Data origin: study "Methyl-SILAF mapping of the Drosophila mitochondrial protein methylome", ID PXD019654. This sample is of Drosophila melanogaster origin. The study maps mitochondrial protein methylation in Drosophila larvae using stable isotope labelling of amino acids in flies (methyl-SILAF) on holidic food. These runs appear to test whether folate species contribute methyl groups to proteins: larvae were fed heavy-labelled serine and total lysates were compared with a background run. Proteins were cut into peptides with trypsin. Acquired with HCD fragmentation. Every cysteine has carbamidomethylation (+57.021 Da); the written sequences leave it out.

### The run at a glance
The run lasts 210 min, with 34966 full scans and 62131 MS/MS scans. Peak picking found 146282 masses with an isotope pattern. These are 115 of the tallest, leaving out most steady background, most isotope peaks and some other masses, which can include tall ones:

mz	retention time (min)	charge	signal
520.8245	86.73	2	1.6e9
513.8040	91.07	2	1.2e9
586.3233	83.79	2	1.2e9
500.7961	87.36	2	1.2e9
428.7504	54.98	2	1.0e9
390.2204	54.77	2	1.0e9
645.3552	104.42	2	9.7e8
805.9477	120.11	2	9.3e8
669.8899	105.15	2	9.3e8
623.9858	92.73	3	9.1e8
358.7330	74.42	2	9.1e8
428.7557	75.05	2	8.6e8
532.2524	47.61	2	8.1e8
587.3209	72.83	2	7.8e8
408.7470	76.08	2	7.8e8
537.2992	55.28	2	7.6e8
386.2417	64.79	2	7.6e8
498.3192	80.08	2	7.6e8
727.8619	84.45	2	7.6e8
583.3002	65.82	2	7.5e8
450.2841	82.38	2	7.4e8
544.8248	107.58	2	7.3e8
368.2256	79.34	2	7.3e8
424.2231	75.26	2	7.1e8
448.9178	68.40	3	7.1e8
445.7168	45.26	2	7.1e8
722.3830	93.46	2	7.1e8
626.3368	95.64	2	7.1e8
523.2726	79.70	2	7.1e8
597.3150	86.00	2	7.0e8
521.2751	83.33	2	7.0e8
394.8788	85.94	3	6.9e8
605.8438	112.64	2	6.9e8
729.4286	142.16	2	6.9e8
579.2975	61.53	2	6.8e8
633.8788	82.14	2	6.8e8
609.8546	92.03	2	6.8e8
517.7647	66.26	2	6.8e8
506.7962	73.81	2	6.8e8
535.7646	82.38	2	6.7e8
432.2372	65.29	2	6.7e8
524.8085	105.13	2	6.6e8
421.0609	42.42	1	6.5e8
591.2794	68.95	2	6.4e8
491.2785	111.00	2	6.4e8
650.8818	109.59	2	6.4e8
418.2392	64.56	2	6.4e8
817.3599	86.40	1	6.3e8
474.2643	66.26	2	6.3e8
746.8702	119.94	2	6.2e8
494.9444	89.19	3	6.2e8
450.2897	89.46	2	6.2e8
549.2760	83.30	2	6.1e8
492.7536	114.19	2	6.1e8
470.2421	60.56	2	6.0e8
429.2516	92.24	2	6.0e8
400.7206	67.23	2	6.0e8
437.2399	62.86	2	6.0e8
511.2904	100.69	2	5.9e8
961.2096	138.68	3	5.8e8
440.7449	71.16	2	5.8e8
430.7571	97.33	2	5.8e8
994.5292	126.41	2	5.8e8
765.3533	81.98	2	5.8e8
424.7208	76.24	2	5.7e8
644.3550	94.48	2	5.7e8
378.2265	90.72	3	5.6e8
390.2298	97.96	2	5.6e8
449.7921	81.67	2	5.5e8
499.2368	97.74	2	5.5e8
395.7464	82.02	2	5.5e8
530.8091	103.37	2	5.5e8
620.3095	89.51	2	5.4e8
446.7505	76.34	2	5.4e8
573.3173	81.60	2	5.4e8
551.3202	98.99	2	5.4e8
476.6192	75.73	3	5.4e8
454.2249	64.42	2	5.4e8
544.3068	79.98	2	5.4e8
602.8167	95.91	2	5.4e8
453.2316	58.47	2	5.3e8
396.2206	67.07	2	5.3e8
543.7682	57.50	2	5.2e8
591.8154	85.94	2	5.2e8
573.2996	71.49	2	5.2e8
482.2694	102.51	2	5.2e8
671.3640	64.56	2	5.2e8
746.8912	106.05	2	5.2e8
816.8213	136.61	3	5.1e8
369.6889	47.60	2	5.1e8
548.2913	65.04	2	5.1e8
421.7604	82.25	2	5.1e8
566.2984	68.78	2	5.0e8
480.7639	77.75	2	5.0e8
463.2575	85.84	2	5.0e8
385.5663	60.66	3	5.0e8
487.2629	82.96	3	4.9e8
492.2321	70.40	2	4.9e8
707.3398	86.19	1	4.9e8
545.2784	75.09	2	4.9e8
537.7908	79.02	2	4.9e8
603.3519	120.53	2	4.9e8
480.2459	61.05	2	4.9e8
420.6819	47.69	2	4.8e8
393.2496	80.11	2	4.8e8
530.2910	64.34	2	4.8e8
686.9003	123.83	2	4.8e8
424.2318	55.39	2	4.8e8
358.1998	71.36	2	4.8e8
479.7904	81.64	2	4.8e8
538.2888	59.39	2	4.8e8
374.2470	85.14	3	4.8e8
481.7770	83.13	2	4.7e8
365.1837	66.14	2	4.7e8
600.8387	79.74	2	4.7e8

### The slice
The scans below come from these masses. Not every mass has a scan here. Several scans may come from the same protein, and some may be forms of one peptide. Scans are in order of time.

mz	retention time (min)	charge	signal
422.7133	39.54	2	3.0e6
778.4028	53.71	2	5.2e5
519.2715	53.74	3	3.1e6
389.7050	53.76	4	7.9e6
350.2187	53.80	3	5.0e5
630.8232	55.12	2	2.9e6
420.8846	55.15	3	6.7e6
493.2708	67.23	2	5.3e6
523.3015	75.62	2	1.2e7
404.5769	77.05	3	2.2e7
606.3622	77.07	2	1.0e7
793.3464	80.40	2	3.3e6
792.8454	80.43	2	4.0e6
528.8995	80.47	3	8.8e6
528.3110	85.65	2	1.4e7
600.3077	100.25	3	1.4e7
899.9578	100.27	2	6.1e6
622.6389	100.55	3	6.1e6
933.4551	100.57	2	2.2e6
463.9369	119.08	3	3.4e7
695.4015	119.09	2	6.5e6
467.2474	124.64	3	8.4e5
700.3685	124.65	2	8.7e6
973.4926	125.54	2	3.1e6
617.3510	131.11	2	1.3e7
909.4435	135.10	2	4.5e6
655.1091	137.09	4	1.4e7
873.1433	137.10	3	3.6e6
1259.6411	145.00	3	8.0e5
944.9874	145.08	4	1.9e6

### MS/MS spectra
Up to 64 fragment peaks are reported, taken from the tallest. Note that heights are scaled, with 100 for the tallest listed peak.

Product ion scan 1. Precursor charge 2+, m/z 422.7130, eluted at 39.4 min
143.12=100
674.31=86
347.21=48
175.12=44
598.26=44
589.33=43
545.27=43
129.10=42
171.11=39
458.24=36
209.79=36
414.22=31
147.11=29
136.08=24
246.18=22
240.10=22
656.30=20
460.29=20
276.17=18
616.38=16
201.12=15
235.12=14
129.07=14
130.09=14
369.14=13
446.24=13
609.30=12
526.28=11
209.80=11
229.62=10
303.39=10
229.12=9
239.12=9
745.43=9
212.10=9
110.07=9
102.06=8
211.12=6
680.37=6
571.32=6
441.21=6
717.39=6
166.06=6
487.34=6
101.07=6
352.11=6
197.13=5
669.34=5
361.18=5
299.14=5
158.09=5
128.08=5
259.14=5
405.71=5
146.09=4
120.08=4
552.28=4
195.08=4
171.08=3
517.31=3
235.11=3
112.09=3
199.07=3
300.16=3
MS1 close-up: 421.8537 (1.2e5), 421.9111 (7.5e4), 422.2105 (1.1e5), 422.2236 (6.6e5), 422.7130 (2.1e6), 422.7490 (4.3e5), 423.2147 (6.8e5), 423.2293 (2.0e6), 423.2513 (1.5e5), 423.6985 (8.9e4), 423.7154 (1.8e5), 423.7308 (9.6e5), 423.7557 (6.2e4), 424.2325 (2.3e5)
Ranking: {"AVESPADR": 0.99}
From: Electrogenic aspartate/glutamate antiporter Aralar, mitochondrial (Aralar, Q9VA73)
Peak identities: 102.06 E immonium; 112.09 R-NH3 immonium; 143.12 a2; 158.09 y1-NH3; 171.11 b2; 175.12 y1; 229.62 y4^2; 300.16 b3; 361.18 y3; 441.21 y4-NH3; 458.24 y4; 545.27 y5; 656.30 y6-H2O; 674.31 y6

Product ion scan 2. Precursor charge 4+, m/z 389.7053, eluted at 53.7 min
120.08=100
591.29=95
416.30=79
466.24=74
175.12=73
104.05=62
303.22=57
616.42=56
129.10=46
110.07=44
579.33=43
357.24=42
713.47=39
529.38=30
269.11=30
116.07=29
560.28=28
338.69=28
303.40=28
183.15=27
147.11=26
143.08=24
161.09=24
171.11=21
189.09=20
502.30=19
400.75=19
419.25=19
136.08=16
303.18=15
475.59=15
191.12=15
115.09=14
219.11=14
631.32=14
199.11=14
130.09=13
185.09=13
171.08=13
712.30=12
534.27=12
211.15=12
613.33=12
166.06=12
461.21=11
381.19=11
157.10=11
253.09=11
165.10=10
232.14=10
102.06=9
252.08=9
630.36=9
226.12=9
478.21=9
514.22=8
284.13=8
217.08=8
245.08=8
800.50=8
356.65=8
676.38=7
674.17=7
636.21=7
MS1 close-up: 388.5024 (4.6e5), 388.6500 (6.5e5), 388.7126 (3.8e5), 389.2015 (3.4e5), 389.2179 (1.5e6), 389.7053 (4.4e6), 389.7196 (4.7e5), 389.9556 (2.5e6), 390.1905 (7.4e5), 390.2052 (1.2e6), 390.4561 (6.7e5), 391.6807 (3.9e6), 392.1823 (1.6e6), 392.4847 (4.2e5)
Ranking: {"MHDKDESPSLLKR": 0.99}
From: a variant or close relative of Electrogenic aspartate/glutamate antiporter Aralar, mitochondrial (Aralar, Q9VA73)
Peak identities: 102.06 E immonium; 104.05 M immonium; 110.07 H immonium; 175.12 y1; 269.11 b2; 303.22 y2; 357.24 y6^2; 400.75 y7^2; 416.30 y3; 475.59 y12^3; 514.22 b9^2; 529.38 y4; 616.42 y5; 713.47 y6; 800.50 y7

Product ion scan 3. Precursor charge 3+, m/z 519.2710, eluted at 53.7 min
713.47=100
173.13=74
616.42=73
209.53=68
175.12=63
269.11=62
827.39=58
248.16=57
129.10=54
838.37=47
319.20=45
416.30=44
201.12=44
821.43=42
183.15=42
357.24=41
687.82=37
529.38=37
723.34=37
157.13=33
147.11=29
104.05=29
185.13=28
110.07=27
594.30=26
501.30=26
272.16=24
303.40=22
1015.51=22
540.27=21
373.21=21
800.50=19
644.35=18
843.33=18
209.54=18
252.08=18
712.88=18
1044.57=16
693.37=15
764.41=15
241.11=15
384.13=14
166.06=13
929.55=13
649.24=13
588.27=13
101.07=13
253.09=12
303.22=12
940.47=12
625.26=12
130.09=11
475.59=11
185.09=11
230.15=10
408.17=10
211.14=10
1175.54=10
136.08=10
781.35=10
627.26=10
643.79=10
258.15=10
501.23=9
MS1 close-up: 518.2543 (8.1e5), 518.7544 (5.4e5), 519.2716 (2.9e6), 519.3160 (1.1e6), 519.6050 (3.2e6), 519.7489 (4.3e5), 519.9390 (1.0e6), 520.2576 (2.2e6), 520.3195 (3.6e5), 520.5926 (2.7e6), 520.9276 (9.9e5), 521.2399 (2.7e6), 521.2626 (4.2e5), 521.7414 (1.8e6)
Same neutral mass as scan 2, at another charge and at about the same time. The peaks in common include scan 2's y2, y3, y4, y5, y6, y6^2, y7 and y12^3.
Ranking: {"MHDKDESPSLLKR": 0.99}
From: a variant or close relative of Electrogenic aspartate/glutamate antiporter Aralar, mitochondrial (Aralar, Q9VA73)
Peak identities: 104.05 M immonium; 110.07 H immonium; 175.12 y1; 241.11 a2; 269.11 b2; 303.22 y2; 357.24 y6^2; 384.13 b3; 416.30 y3; 475.59 y12^3; 529.38 y4; 616.42 y5; 627.26 b5; 644.35 y11^2; 712.88 y12^2; 713.47 y6; 800.50 y7; 843.33 b7; 929.55 y8; 1044.57 y9

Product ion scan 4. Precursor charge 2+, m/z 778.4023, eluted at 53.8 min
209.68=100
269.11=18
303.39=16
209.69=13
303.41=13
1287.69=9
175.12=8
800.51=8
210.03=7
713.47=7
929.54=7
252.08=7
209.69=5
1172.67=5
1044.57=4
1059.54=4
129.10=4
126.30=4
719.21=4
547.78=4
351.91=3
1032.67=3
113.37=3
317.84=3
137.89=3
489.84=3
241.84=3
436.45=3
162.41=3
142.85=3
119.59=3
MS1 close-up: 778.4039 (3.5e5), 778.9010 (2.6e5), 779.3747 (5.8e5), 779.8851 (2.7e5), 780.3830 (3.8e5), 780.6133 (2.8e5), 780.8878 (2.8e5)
The same neutral mass as scan 3, at another charge and at about the same time. Recurring here: that scan's b2, y1, y6, y7, y8 and y9.
Ranking: {"MHDKDESPSLLKR": 0.99}
From: a variant or close relative of Electrogenic aspartate/glutamate antiporter Aralar, mitochondrial (Aralar, Q9VA73)
Peak identities: 175.12 y1; 269.11 b2; 713.47 y6; 800.51 y7; 929.54 y8; 1044.57 y9; 1172.67 y10; 1287.69 y11

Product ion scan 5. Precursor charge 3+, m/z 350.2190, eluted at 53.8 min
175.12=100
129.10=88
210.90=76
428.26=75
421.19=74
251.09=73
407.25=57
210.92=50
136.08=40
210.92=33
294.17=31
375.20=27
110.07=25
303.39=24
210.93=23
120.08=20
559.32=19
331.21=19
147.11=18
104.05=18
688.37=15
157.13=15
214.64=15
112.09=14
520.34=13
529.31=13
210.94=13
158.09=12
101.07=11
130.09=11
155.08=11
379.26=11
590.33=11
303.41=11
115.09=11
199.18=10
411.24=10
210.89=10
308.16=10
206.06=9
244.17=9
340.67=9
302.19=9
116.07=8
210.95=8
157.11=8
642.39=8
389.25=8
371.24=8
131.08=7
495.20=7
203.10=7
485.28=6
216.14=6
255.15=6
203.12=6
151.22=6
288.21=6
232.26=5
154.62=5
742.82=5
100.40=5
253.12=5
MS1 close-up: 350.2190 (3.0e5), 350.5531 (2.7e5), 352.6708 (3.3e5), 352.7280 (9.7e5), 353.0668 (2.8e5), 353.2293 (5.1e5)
Ranking: {"RHLLTPGVR": 0.99}
From: Electrogenic aspartate/glutamate antiporter Aralar, mitochondrial (Aralar, Q9VA73)
Peak identities: 110.07 H immonium; 112.09 R-NH3 immonium; 157.11 y1-H2O; 158.09 y1-NH3; 175.12 y1; 214.64 y4^2; 294.17 b2; 302.19 b5-H2O^2; 331.21 y3; 379.26 a3; 407.25 b3; 411.24 y4-NH3; 428.26 y4; 520.34 b4; 529.31 y5; 642.39 y6

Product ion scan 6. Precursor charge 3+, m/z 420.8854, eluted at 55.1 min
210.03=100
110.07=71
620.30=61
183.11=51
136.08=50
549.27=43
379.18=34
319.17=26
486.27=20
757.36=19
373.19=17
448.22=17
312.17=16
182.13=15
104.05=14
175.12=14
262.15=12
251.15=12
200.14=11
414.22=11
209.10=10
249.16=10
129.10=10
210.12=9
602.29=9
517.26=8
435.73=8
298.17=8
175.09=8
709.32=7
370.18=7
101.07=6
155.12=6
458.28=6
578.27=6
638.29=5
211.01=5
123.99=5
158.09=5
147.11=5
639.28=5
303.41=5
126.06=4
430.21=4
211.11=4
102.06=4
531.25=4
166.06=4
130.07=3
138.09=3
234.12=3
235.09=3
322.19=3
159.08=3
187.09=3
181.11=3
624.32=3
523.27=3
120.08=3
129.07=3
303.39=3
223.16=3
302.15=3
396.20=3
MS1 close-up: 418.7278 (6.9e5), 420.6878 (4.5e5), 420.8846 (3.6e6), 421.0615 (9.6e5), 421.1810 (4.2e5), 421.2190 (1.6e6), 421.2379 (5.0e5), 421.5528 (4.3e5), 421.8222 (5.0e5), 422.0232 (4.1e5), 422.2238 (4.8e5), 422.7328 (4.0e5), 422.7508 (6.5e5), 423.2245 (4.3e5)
Ranking: {"QVYLHATEGSR": 0.99}
From: Electrogenic aspartate/glutamate antiporter Aralar, mitochondrial (Aralar, Q9VA73)
Peak identities: 101.07 a1; 102.06 E immonium; 110.07 H immonium; 136.08 Y immonium; 158.09 y1-NH3; 175.12 y1; 181.11 internal HA-CO; 200.14 a2; 209.10 internal HA; 210.12 b2-H2O; 211.11 b2-NH3; 223.16 internal LH-CO; 251.15 internal LH; 262.15 y2; 302.15 y3-NH3; 312.17 b5-H2O^2; 319.17 y3; 322.19 internal LHA; 370.18 y7-H2O^2; 373.19 b3-H2O; 379.18 y7^2; 414.22 internal YLH; 430.21 y4-H2O; 435.73 y8^2; 448.22 y4; 486.27 b4-H2O; 517.26 y9^2; 531.25 y5-H2O; 549.27 y5; 602.29 y6-H2O; 620.30 y6; 624.32 b5-NH3; 757.36 y7

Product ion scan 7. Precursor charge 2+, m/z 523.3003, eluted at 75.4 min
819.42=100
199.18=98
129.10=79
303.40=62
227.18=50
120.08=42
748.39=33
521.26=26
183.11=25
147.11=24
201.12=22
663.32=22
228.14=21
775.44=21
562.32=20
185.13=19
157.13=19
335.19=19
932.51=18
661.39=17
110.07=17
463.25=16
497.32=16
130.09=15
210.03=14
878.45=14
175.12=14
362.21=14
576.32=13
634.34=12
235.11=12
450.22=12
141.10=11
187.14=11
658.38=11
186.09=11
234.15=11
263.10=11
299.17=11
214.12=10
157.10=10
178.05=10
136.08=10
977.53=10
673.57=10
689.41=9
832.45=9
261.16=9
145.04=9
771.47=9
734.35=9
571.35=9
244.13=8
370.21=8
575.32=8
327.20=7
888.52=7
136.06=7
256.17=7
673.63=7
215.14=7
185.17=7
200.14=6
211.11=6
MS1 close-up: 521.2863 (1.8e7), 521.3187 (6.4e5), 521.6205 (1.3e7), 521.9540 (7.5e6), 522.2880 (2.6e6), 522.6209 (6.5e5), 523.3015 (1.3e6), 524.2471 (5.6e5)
Ranking: {"LLANIADTSK": 0.99}
From: Electrogenic aspartate/glutamate antiporter Aralar, mitochondrial (Aralar, Q9VA73)
Peak identities: 129.10 y1-H2O; 130.09 y1-NH3; 147.11 y1; 199.18 a2; 227.18 b2; 234.15 y2; 299.17 internal LAN; 335.19 y3; 370.21 internal ANIA; 450.22 y4; 521.26 y5; 634.34 y6; 748.39 y7; 819.42 y8; 932.51 y9

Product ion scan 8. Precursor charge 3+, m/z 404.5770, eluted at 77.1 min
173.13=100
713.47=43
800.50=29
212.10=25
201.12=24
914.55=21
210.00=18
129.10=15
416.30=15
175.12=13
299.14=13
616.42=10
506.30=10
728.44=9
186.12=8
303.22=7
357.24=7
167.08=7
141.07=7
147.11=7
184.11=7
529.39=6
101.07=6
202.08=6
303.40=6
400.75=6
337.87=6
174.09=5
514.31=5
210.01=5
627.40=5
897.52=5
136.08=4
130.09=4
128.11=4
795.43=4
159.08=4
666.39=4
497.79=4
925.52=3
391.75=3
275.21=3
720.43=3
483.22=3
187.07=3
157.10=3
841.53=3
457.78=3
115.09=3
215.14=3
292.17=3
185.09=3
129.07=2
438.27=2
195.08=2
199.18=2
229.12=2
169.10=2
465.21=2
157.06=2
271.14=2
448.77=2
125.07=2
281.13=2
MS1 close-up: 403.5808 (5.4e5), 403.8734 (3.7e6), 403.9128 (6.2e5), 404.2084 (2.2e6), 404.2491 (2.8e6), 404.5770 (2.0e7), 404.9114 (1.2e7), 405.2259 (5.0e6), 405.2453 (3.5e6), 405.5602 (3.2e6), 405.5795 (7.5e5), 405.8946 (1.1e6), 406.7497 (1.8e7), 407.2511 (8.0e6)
Ranking: {"SLPNSPSLLKR": 0.99}
From: a variant or close relative of Electrogenic aspartate/glutamate antiporter Aralar, mitochondrial (Aralar, Q9VA73)
Peak identities: 157.10 internal SP-CO; 167.08 internal SP-H2O; 173.13 a2; 174.09 internal NS-CO; 175.12 y1; 184.11 internal PN-CO; 185.09 internal SP; 201.12 b2; 202.08 internal NS; 212.10 internal PN; 281.13 internal PNS-H2O; 299.14 internal PNS; 303.22 y2; 337.87 y9^3; 357.24 y6^2; 391.75 y7-H2O^2; 400.75 y7^2; 416.30 y3; 448.77 y8-H2O^2; 457.78 y8^2; 483.22 internal PNSPS; 497.79 y9-NH3^2; 506.30 y9^2; 529.39 y4; 616.42 y5; 713.47 y6; 800.50 y7; 897.52 y8-NH3; 914.55 y8

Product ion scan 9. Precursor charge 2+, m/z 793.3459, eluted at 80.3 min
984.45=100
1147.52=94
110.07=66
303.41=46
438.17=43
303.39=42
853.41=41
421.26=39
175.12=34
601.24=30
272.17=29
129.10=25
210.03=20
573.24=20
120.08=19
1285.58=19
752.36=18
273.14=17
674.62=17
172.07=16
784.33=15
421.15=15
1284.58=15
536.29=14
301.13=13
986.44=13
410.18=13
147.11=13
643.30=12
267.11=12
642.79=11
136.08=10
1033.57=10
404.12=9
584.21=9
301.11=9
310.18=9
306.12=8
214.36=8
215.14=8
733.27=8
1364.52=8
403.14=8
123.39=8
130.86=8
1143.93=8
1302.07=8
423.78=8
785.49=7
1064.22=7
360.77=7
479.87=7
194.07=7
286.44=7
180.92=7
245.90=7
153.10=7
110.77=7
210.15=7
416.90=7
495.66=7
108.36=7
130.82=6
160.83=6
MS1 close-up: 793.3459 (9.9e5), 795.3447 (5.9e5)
Ranking: {"NGEHYMTSEDFVR at M+1": 0.99}
From: Electrogenic aspartate/glutamate antiporter Aralar, mitochondrial (Aralar, Q9VA73)
Peak identities: 110.07 H immonium; 120.08 F immonium; 136.08 Y immonium; 172.07 b2; 175.12 y1; 267.11 internal EH; 273.14 internal HY-CO; 301.11 b3; 301.13 internal HY; 410.18 a4; 421.15 b4-NH3; 421.26 y3; 438.17 b4; 536.29 y4; 573.24 a5; 584.21 b5-NH3; 601.24 b5; 642.79 y10^2; 643.30 y10^2 M+1; 752.36 y6; 784.33 p-NH3^2; 853.41 y7; 984.45 y8; 1147.52 y9; 1284.58 y10; 1285.58 y10 M+1

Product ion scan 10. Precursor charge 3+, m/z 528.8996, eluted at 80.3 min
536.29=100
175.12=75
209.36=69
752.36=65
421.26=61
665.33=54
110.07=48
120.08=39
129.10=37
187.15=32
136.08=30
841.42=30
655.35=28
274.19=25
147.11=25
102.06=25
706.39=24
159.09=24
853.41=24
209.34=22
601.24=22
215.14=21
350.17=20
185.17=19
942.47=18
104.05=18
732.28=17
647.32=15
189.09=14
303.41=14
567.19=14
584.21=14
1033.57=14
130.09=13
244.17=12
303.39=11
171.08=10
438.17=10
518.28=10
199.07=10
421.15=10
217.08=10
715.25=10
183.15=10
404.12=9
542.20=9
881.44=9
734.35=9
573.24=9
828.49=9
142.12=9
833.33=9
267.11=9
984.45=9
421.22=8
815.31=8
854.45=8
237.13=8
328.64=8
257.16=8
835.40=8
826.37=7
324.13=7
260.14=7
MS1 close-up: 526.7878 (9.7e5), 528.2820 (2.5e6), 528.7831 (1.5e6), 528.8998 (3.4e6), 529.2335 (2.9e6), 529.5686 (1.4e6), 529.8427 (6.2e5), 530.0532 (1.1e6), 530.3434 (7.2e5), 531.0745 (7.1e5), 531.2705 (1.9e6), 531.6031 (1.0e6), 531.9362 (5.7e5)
Ranking: {"NGEHYMTSEDFVR": 0.99}
From: Electrogenic aspartate/glutamate antiporter Aralar, mitochondrial (Aralar, Q9VA73)
Peak identities: 102.06 E immonium; 104.05 M immonium; 110.07 H immonium; 120.08 F immonium; 136.08 Y immonium; 171.08 internal TS-H2O; 175.12 y1; 189.09 internal TS; 199.07 internal SE-H2O; 217.08 internal SE; 257.16 y2-NH3; 267.11 internal EH; 274.19 y2; 324.13 internal GEH; 421.15 b4-NH3; 421.26 y3; 438.17 b4; 536.29 y4; 573.24 a5; 584.21 b5-NH3; 601.24 b5; 647.32 y5-H2O; 665.33 y5; 715.25 b6-NH3; 732.28 b6; 734.35 y6-H2O; 752.36 y6; 815.31 b7-H2O; 833.33 b7; 835.40 y7-H2O; 853.41 y7; 984.45 y8
Likely interfering peptide: ITWHELEK [z=2] - 147.11 y1; 215.14 b2; 518.28 y4; 655.35 y5; 841.42 y6; 942.47 y7

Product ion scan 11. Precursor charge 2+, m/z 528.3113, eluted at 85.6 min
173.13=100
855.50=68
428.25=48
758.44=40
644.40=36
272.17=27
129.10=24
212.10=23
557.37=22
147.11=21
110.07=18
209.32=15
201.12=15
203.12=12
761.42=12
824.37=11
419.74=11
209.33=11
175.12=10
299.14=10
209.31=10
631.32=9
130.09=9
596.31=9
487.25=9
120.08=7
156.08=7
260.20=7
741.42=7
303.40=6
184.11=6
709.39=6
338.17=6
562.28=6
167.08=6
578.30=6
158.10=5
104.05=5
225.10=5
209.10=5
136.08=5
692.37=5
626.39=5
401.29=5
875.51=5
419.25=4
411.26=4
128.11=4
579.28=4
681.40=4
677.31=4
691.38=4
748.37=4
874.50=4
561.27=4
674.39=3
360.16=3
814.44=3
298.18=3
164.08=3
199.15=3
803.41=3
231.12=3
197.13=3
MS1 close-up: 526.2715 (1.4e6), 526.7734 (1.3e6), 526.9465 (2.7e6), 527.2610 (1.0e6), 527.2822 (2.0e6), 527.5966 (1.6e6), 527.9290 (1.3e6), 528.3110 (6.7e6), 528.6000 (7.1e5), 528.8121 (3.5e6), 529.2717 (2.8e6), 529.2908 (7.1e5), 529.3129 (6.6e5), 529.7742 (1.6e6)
Compared with scan 8, this peptide measures about 156.10 Da lighter. Shared peaks include scan 8's b2. Shifted by that mass: that scan's y2 to 147.11 (y1 here), y3 to 260.20 (y2 here), y6 to 557.37 (y5 here), y7 to 644.40 (y6 here), y8 to 758.44 (y7 here).
Ranking: {"SLPNSPSLLK": 0.99}
From: a variant or close relative of Electrogenic aspartate/glutamate antiporter Aralar, mitochondrial (Aralar, Q9VA73)
Peak identities: 129.10 y1-H2O; 130.09 y1-NH3; 147.11 y1; 173.13 a2; 184.11 internal PN-CO; 201.12 b2; 212.10 internal PN; 260.20 y2; 298.18 b3; 299.14 internal PNS; 411.26 internal PSLL; 419.25 y8-H2O^2; 419.74 y8-NH3^2; 428.25 y8^2; 557.37 y5; 578.30 b6-H2O; 579.28 b6-NH3; 596.31 b6; 626.39 y6-H2O; 644.40 y6; 741.42 y7-NH3; 758.44 y7; 855.50 y8

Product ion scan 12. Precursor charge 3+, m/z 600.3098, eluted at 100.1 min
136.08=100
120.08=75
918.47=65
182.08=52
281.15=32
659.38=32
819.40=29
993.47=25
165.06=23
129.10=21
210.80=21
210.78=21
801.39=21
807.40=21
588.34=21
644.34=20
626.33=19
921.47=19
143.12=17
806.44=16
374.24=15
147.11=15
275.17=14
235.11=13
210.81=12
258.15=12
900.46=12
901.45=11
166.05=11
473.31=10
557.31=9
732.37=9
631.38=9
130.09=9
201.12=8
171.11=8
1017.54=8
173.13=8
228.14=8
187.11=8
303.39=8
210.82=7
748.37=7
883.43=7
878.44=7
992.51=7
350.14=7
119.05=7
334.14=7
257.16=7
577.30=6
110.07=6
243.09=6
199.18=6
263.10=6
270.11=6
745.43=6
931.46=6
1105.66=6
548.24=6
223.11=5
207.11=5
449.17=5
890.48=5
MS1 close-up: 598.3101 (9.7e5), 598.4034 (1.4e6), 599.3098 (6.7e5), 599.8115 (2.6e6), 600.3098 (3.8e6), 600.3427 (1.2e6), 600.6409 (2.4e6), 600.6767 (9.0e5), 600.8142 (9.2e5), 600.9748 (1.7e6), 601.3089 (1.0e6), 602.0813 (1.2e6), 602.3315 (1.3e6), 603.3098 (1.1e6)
Ranking: {"KGNGTVSYADFADVVQK": 0.99}
From: Electrogenic aspartate/glutamate antiporter Aralar, mitochondrial (Aralar, Q9VA73)
Peak identities: 120.08 F immonium; 129.10 y1-H2O; 130.09 y1-NH3; 136.08 Y immonium; 147.11 y1; 173.13 internal TV-CO; 187.11 internal VS; 201.12 internal TV; 207.11 internal YA-CO; 228.14 internal VQ; 235.11 internal YA; 257.16 y2-H2O; 258.15 y2-NH3; 263.10 internal DF; 275.17 y2; 334.14 internal ADF; 350.14 internal YAD; 374.24 y3; 449.17 internal DFAD; 473.31 y4; 557.31 b6; 588.34 y5; 626.33 b7-H2O; 644.34 b7; 659.38 y6; 806.44 y7; 807.40 b8; 878.44 b9; 921.47 y8; 992.51 y9; 993.47 b10

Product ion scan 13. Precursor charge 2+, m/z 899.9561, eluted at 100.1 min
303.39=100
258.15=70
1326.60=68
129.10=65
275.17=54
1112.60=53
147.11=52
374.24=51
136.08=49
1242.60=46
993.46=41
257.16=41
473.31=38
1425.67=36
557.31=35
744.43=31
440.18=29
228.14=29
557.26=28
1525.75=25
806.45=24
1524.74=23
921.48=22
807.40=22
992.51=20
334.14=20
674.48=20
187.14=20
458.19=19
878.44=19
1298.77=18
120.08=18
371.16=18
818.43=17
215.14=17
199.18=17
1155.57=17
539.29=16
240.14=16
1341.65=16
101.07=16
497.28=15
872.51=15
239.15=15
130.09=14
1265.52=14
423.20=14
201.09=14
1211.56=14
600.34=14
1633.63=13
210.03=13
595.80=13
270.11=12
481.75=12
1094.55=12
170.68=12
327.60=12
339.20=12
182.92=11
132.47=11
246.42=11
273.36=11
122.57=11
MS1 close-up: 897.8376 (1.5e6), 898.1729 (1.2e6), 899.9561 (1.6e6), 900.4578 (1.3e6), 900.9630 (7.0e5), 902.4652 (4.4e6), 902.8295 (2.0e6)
The same neutral mass as scan 12, at another charge and at about the same time. Shared peaks include scan 12's b10, y1, y2, y3, y4, y7, y8 and y9.
Ranking: {"KGNGTVSYADFADVVQK": 0.99}
From: Electrogenic aspartate/glutamate antiporter Aralar, mitochondrial (Aralar, Q9VA73)
Peak identities: 101.07 Q immonium; 120.08 F immonium; 129.10 y1-H2O; 130.09 y1-NH3; 136.08 Y immonium; 147.11 y1; 228.14 internal VQ; 257.16 y2-H2O; 258.15 y2-NH3; 275.17 y2; 334.14 internal ADF; 374.24 y3; 473.31 y4; 539.29 b6-H2O; 557.31 b6; 806.45 y7; 807.40 b8; 878.44 b9; 921.48 y8; 992.51 y9; 993.46 b10; 1155.57 y10; 1242.60 y11; 1326.60 b13; 1425.67 b14; 1524.74 b15; 1525.75 b15 M+1

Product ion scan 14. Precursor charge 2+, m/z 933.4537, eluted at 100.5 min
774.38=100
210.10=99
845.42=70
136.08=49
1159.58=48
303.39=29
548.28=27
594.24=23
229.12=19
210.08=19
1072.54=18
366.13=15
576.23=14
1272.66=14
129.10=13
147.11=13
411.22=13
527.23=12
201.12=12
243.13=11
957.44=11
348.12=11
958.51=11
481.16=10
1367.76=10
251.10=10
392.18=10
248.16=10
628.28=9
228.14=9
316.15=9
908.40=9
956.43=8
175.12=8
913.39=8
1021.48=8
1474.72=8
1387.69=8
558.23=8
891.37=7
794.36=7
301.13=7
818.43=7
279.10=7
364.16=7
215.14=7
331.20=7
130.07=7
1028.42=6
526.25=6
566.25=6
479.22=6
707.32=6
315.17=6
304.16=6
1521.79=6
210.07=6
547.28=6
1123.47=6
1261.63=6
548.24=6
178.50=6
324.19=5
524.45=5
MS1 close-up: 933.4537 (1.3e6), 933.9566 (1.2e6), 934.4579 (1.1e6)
Ranking: {"IDYSDLSNIAPEHYTK": 0.99}
From: Electrogenic aspartate/glutamate antiporter Aralar, mitochondrial (Aralar, Q9VA73)
Peak identities: 129.10 y1-H2O; 136.08 Y immonium; 147.11 y1; 201.12 a2; 228.14 internal NI; 229.12 b2; 248.16 y2; 251.10 internal YS; 279.10 internal DY; 301.13 internal HY; 315.17 internal LSN; 316.15 internal SDL; 348.12 internal DYS-H2O; 364.16 internal PEH; 366.13 internal DYS; 392.18 b3; 411.22 y3; 479.22 b4; 481.16 internal DYSD; 527.23 internal PEHY; 548.28 y4; 566.25 a5; 576.23 b5-H2O; 594.24 b5; 628.28 internal PEHYT; 707.32 b6; 774.38 y6; 794.36 b7; 845.42 y7; 891.37 b8-NH3; 908.40 b8; 958.51 y8; 1021.48 b9; 1072.54 y9; 1159.58 y10; 1272.66 y11; 1387.69 y12; 1474.72 y13

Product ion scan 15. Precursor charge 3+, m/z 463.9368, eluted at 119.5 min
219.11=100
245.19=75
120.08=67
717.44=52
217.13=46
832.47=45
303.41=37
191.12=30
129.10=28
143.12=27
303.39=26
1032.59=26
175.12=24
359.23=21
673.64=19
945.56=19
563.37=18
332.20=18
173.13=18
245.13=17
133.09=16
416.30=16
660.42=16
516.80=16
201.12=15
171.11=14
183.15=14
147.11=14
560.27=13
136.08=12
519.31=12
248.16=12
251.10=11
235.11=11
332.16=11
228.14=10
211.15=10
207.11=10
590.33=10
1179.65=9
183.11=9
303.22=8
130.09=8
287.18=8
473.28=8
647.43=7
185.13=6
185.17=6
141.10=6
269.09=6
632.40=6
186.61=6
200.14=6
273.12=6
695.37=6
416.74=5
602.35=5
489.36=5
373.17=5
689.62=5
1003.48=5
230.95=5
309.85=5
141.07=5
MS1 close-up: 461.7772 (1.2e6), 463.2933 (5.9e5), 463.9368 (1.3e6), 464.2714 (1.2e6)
Ranking: {"IPFSLDGPFIKR": 0.99}
From: Electrogenic aspartate/glutamate antiporter Aralar, mitochondrial (Aralar, Q9VA73)
Peak identities: 120.08 F immonium; 175.12 y1; 183.15 a2; 200.14 y3-NH3^2; 211.15 b2; 303.22 y2; 332.16 internal PFS; 359.23 y6^2; 416.30 y3; 416.74 y7^2; 473.28 y8^2; 516.80 y9^2; 560.27 internal PFSLD; 563.37 y4; 590.33 y10^2; 660.42 y5; 717.44 y6; 832.47 y7; 945.56 y8; 1032.59 y9; 1179.65 y10

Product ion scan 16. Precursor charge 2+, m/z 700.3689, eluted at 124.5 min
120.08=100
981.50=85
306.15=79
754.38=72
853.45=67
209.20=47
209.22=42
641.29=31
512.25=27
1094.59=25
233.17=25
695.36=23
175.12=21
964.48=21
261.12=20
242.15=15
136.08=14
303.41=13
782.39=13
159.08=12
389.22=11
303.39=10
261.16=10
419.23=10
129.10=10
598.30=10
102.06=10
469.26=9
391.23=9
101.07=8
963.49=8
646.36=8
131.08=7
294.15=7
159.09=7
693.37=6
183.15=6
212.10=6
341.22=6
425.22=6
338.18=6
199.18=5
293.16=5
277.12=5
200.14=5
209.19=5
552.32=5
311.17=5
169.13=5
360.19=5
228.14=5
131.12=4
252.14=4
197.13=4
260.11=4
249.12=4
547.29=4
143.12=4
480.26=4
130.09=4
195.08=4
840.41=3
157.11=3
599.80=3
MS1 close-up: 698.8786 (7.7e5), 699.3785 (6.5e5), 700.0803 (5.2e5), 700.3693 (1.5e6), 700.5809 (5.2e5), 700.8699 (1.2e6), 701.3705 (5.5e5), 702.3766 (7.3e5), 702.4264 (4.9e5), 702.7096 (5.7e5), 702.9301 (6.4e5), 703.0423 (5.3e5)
Ranking: {"SAFIQVLESSYR": 0.99}
From: Electrogenic aspartate/glutamate antiporter Aralar, mitochondrial (Aralar, Q9VA73)
Peak identities: 101.07 Q immonium; 102.06 E immonium; 120.08 F immonium; 131.08 a2; 136.08 Y immonium; 157.11 y1-H2O; 159.08 b2; 175.12 y1; 200.14 internal QV-CO; 228.14 internal QV; 233.17 internal FI-CO; 242.15 internal IQ; 261.16 internal FI; 306.15 b3; 338.18 y2; 341.22 internal IQV; 389.22 internal FIQ; 391.23 a4; 419.23 b4; 425.22 y3; 512.25 y4; 547.29 b5; 641.29 y5; 646.36 b6; 754.38 y6; 853.45 y7; 963.49 y8-H2O; 964.48 y8-NH3; 981.50 y8; 1094.59 y9

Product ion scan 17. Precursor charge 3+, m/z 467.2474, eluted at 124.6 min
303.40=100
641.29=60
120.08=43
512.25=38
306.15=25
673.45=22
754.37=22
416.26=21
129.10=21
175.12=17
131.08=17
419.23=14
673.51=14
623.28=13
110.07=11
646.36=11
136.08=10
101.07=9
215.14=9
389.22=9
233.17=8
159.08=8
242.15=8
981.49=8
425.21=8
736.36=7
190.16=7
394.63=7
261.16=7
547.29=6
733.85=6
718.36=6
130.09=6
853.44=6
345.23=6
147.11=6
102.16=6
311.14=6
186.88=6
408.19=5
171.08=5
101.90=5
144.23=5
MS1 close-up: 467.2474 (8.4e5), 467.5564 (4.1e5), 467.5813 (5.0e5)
The same neutral mass as scan 16, in a different charge state and at about the same time. Shared peaks include scan 16's b5, b6, y1, y3, y4, y5, y6 and y7.
Ranking: {"SAFIQVLESSYR": 0.99}
From: Electrogenic aspartate/glutamate antiporter Aralar, mitochondrial (Aralar, Q9VA73)
Peak identities: 101.07 Q immonium; 120.08 F immonium; 131.08 a2; 136.08 Y immonium; 159.08 b2; 175.12 y1; 233.17 internal FI-CO; 242.15 internal IQ; 261.16 internal FI; 306.15 b3; 389.22 internal FIQ; 408.19 y3-NH3; 419.23 b4; 425.21 y3; 512.25 y4; 547.29 b5; 623.28 y5-H2O; 641.29 y5; 646.36 b6; 736.36 y6-H2O; 754.37 y6; 853.44 y7

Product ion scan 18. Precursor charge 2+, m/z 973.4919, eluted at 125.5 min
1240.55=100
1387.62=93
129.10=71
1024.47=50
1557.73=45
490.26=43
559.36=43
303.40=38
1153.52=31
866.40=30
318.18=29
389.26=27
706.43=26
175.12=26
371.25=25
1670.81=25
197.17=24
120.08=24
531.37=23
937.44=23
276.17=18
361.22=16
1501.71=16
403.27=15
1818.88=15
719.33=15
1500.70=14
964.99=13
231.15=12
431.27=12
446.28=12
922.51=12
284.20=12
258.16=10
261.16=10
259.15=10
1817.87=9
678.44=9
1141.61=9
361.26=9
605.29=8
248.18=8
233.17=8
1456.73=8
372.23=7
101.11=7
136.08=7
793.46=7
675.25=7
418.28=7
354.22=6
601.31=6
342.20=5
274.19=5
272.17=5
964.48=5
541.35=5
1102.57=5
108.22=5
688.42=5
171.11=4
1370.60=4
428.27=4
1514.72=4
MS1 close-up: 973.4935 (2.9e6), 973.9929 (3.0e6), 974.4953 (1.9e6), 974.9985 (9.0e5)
Ranking: {"KFLGLFSESAFNDESVR": 0.99}
From: Electrogenic aspartate/glutamate antiporter Aralar, mitochondrial (Aralar, Q9VA73)
Peak identities: 101.11 a1; 120.08 F immonium; 171.11 internal LG; 175.12 y1; 233.17 internal FL-CO; 248.18 a2; 258.16 b2-H2O; 259.15 b2-NH3; 261.16 internal FL; 274.19 y2; 276.17 b2; 284.20 internal LGL; 318.18 internal FLG; 361.22 y3; 361.26 a3; 371.25 b3-H2O; 372.23 b3-NH3; 389.26 b3; 418.28 a4; 428.27 b4-H2O; 431.27 internal FLGL; 446.28 b4; 490.26 y4; 531.37 a5; 541.35 b5-H2O; 559.36 b5; 605.29 y5; 678.44 a6; 688.42 b6-H2O; 706.43 b6; 719.33 y6; 793.46 b7; 866.40 y7; 922.51 b8; 937.44 y8; 964.48 p-H2O^2; 1024.47 y9; 1153.52 y10; 1240.55 y11; 1370.60 y12-NH3; 1387.62 y12; 1456.73 b13; 1500.70 y13; 1501.71 y13 M+1; 1557.73 y14; 1670.81 y15; 1817.87 y16; 1818.88 y16 M+1

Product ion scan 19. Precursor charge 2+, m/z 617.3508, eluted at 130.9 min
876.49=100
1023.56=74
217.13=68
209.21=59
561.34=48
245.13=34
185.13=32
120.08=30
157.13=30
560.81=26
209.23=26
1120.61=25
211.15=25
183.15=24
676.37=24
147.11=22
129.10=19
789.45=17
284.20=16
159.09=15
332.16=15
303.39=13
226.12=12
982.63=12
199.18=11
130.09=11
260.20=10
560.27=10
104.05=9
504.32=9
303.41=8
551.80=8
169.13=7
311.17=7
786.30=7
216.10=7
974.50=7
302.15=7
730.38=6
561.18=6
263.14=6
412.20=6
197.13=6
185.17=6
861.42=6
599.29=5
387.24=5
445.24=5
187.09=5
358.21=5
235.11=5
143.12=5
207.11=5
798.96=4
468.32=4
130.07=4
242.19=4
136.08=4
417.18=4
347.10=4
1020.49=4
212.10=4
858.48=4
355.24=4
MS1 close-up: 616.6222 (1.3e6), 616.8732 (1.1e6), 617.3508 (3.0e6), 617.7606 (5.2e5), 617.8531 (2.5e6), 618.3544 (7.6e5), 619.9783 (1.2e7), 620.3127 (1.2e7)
Compared with scan 15, this peptide measures about 156.10 Da lighter. The peaks in common include that scan's b2. Shifted by that mass: scan 15's y2 to 147.11 (y1 here), y3 to 260.20 (y2 here), y5 to 504.32 (y4 here), y6 to 561.34 (y5 here), y7 to 676.37 (y6 here).
Ranking: {"IPFSLDGPFIK": 0.99}
From: Electrogenic aspartate/glutamate antiporter Aralar, mitochondrial (Aralar, Q9VA73)
Peak identities: 120.08 F immonium; 129.10 y1-H2O; 130.09 y1-NH3; 147.11 y1; 183.15 a2; 207.11 internal FS-CO; 211.15 b2; 217.13 internal PF-CO; 235.11 internal FS; 242.19 y2-H2O; 245.13 internal PF; 260.20 y2; 302.15 internal GPF; 332.16 internal PFS; 358.21 b3; 417.18 internal DGPF; 445.24 b4; 504.32 y4; 551.80 y10-H2O^2; 560.27 internal PFSLD; 560.81 y10^2; 561.34 y5; 676.37 y6; 730.38 b7; 789.45 y7; 858.48 y8-H2O; 876.49 y8; 974.50 b9; 1023.56 y9; 1120.61 y10

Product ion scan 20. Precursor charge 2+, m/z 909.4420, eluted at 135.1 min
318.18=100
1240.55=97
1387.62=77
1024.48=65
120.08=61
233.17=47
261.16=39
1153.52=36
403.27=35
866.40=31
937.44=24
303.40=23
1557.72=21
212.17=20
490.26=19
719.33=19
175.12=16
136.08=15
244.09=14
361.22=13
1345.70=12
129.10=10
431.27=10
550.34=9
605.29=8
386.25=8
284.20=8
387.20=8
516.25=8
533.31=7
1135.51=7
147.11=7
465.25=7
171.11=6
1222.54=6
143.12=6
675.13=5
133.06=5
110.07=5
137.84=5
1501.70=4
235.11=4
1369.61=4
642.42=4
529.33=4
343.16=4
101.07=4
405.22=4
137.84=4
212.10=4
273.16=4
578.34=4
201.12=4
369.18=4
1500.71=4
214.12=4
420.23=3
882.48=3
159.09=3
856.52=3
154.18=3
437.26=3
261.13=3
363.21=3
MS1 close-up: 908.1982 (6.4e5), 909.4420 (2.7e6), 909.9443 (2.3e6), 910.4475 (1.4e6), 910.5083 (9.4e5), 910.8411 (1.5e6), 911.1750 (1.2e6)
Against scan 18, this peptide measures about 128.10 Da lighter. Recurring here: that scan's y7, y8, y9, y10, y11, y12, y13 and y14. Moved by the same mass: that scan's b3 to 261.16 (b2 here), b4 to 318.18 (b3 here), b5 to 431.27 (b4 here), b6 to 578.34 (b5 here).
Ranking: {"FLGLFSESAFNDESVR": 0.99}
From: Electrogenic aspartate/glutamate antiporter Aralar, mitochondrial (Aralar, Q9VA73)
Peak identities: 120.08 F immonium; 143.12 internal LG-CO; 171.11 internal LG; 175.12 y1; 233.17 a2; 235.11 internal FS; 261.16 b2; 284.20 internal LGL; 318.18 b3; 361.22 y3; 403.27 a4; 405.22 internal GLFS; 431.27 b4; 490.26 y4; 550.34 a5; 578.34 b5; 605.29 y5; 719.33 y6; 866.40 y7; 937.44 y8; 1024.48 y9; 1135.51 y10-H2O; 1153.52 y10; 1222.54 y11-H2O; 1240.55 y11; 1369.61 y12-H2O; 1387.62 y12; 1500.71 y13; 1501.70 y13 M+1; 1557.72 y14

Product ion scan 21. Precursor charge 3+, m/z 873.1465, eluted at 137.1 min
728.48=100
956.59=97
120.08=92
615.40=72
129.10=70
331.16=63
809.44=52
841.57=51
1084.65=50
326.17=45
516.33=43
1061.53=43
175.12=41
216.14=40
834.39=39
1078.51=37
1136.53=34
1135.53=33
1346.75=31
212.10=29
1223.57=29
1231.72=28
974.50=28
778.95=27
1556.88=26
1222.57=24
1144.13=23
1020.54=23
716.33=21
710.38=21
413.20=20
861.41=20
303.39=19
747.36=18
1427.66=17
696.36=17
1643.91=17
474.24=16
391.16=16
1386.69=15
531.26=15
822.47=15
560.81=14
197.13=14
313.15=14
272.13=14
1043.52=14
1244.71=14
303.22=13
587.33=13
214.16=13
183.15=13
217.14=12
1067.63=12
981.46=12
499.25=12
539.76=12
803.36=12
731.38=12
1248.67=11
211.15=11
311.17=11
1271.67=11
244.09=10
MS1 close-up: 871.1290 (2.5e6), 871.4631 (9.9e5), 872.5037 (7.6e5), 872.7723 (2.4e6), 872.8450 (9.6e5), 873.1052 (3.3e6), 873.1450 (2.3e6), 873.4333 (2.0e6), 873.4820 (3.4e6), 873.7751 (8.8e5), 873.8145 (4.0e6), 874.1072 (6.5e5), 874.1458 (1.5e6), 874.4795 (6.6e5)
Ranking: {"SKDPAGTGFISPLDFQDIIVNVKR": 0.99}
From: Electrogenic aspartate/glutamate antiporter Aralar, mitochondrial (Aralar, Q9VA73)
Peak identities: 120.08 F immonium; 175.12 y1; 183.15 internal PL-CO; 211.15 internal PL; 216.14 b2; 244.09 internal QD; 303.22 y2; 313.15 b3-H2O; 331.16 b3; 391.16 internal DFQ; 413.20 internal SPLD; 499.25 b5; 516.33 y4; 531.26 internal PAGTGF; 615.40 y5; 716.33 internal PLDFQD; 728.48 y6; 778.95 y13^2; 822.47 y14^2; 841.57 y7; 861.41 b9; 956.59 y8; 974.50 b10; 1043.52 b11-H2O; 1061.53 b11; 1067.63 y9-NH3; 1084.65 y9; 1144.13 y21^2; 1231.72 y10; 1271.67 b13; 1346.75 y11; 1386.69 b14; 1556.88 y13; 1643.91 y14
Likely interfering peptide: VPEEQLLPNVAGFSGPFSCLNNAR [z=3] - 197.13 b2; 326.17 b3; 474.24 y4; 587.33 y5; 696.36 b6; 747.36 y6; 809.44 b7; 834.39 y7; 981.46 y8; 1020.54 b9; 1078.51 y9; 1135.53 y10; 1222.57 y11

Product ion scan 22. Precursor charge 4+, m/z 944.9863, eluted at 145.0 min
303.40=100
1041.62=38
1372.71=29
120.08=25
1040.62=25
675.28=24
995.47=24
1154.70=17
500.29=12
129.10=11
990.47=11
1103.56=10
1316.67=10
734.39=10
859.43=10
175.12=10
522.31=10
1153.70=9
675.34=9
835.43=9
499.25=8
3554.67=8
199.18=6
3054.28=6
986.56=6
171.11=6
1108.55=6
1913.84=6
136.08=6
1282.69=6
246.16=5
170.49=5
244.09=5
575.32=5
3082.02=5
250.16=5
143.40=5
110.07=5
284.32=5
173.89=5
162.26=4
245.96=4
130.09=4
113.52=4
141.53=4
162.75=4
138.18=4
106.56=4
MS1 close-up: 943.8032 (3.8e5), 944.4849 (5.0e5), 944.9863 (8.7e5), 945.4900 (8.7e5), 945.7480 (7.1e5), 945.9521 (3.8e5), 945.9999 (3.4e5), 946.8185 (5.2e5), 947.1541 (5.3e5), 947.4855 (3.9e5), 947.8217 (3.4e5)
Ranking: {"LLANIADTSKDGLISFSEFQAFEGLLCTPDALYR at M+1": 0.55}
From: Electrogenic aspartate/glutamate antiporter Aralar, mitochondrial (Aralar, Q9VA73), if the peptide is right
Peak identities: 120.08 F immonium; 136.08 Y immonium; 175.12 y1; 199.18 a2; 522.31 y4; 734.39 y6; 835.43 y7; 995.47 y8; 1108.55 y9

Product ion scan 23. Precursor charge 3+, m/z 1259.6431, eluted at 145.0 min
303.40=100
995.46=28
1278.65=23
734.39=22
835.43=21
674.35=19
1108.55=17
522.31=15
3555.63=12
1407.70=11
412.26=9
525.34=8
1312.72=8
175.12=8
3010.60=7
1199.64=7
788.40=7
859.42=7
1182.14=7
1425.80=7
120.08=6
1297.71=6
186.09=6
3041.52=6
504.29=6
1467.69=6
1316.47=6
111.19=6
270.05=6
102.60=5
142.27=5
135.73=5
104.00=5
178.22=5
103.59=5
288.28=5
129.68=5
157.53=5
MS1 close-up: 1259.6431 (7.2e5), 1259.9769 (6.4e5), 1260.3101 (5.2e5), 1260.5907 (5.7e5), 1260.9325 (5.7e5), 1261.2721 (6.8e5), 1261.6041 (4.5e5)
Ranking: {"LLANIADTSKDGLISFSEFQAFEGLLCTPDALYR at M+1": 0.90}
From: Electrogenic aspartate/glutamate antiporter Aralar, mitochondrial (Aralar, Q9VA73)
Peak identities: 120.08 F immonium; 175.12 y1; 186.09 internal AN; 412.26 b4; 522.31 y4; 525.34 b5; 734.39 y6; 835.43 y7; 995.46 y8; 1108.55 y9; 1199.64 b12; 1278.65 y11; 1312.72 b13; 1407.70 y12; 1425.80 b14

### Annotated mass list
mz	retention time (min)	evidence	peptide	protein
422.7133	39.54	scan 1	AVESPADR	Aralar
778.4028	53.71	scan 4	MHDKDESPSLLKR	a variant or close relative of Aralar
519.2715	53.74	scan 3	MHDKDESPSLLKR	a variant or close relative of Aralar
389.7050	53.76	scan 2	MHDKDESPSLLKR	a variant or close relative of Aralar
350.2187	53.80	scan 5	RHLLTPGVR	Aralar
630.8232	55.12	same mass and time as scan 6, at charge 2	QVYLHATEGSR	Aralar
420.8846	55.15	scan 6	QVYLHATEGSR	Aralar
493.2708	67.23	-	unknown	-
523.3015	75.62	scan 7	LLANIADTSK	Aralar
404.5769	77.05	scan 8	SLPNSPSLLKR	a variant or close relative of Aralar
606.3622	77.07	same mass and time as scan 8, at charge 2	SLPNSPSLLKR	a variant or close relative of Aralar
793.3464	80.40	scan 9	NGEHYMTSEDFVR at M+1	Aralar
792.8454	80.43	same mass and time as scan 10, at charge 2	NGEHYMTSEDFVR	Aralar
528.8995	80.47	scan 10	NGEHYMTSEDFVR	Aralar
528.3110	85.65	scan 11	SLPNSPSLLK	a variant or close relative of Aralar
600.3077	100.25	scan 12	KGNGTVSYADFADVVQK	Aralar
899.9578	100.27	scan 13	KGNGTVSYADFADVVQK	Aralar
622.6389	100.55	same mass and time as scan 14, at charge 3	IDYSDLSNIAPEHYTK	Aralar
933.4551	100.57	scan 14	IDYSDLSNIAPEHYTK	Aralar
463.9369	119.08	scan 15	IPFSLDGPFIKR	Aralar
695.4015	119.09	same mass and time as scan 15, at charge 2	IPFSLDGPFIKR	Aralar
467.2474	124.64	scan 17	SAFIQVLESSYR	Aralar
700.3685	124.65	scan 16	SAFIQVLESSYR	Aralar
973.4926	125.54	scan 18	KFLGLFSESAFNDESVR	Aralar
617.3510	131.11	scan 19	IPFSLDGPFIK	Aralar
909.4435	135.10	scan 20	FLGLFSESAFNDESVR	Aralar
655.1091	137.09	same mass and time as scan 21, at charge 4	SKDPAGTGFISPLDFQDIIVNVKR	Aralar
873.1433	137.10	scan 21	SKDPAGTGFISPLDFQDIIVNVKR	Aralar
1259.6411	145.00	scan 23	LLANIADTSKDGLISFSEFQAFEGLLCTPDALYR at M+1	Aralar
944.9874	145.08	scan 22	LLANIADTSKDGLISFSEFQAFEGLLCTPDALYR at M+1 (uncertain)	Aralar, if the peptide is right

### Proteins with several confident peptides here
- Scans 1, 2, 3, 4, 5, 6, 7, 8, 9, 10, 11, 12, 13, 14, 15, 16, 17, 18, 19, 20, 21 and 23: 17 peptides of Electrogenic aspartate/glutamate antiporter Aralar, mitochondrial (Aralar, Q9VA73) or of its close relatives. Scan 22 may belong here too.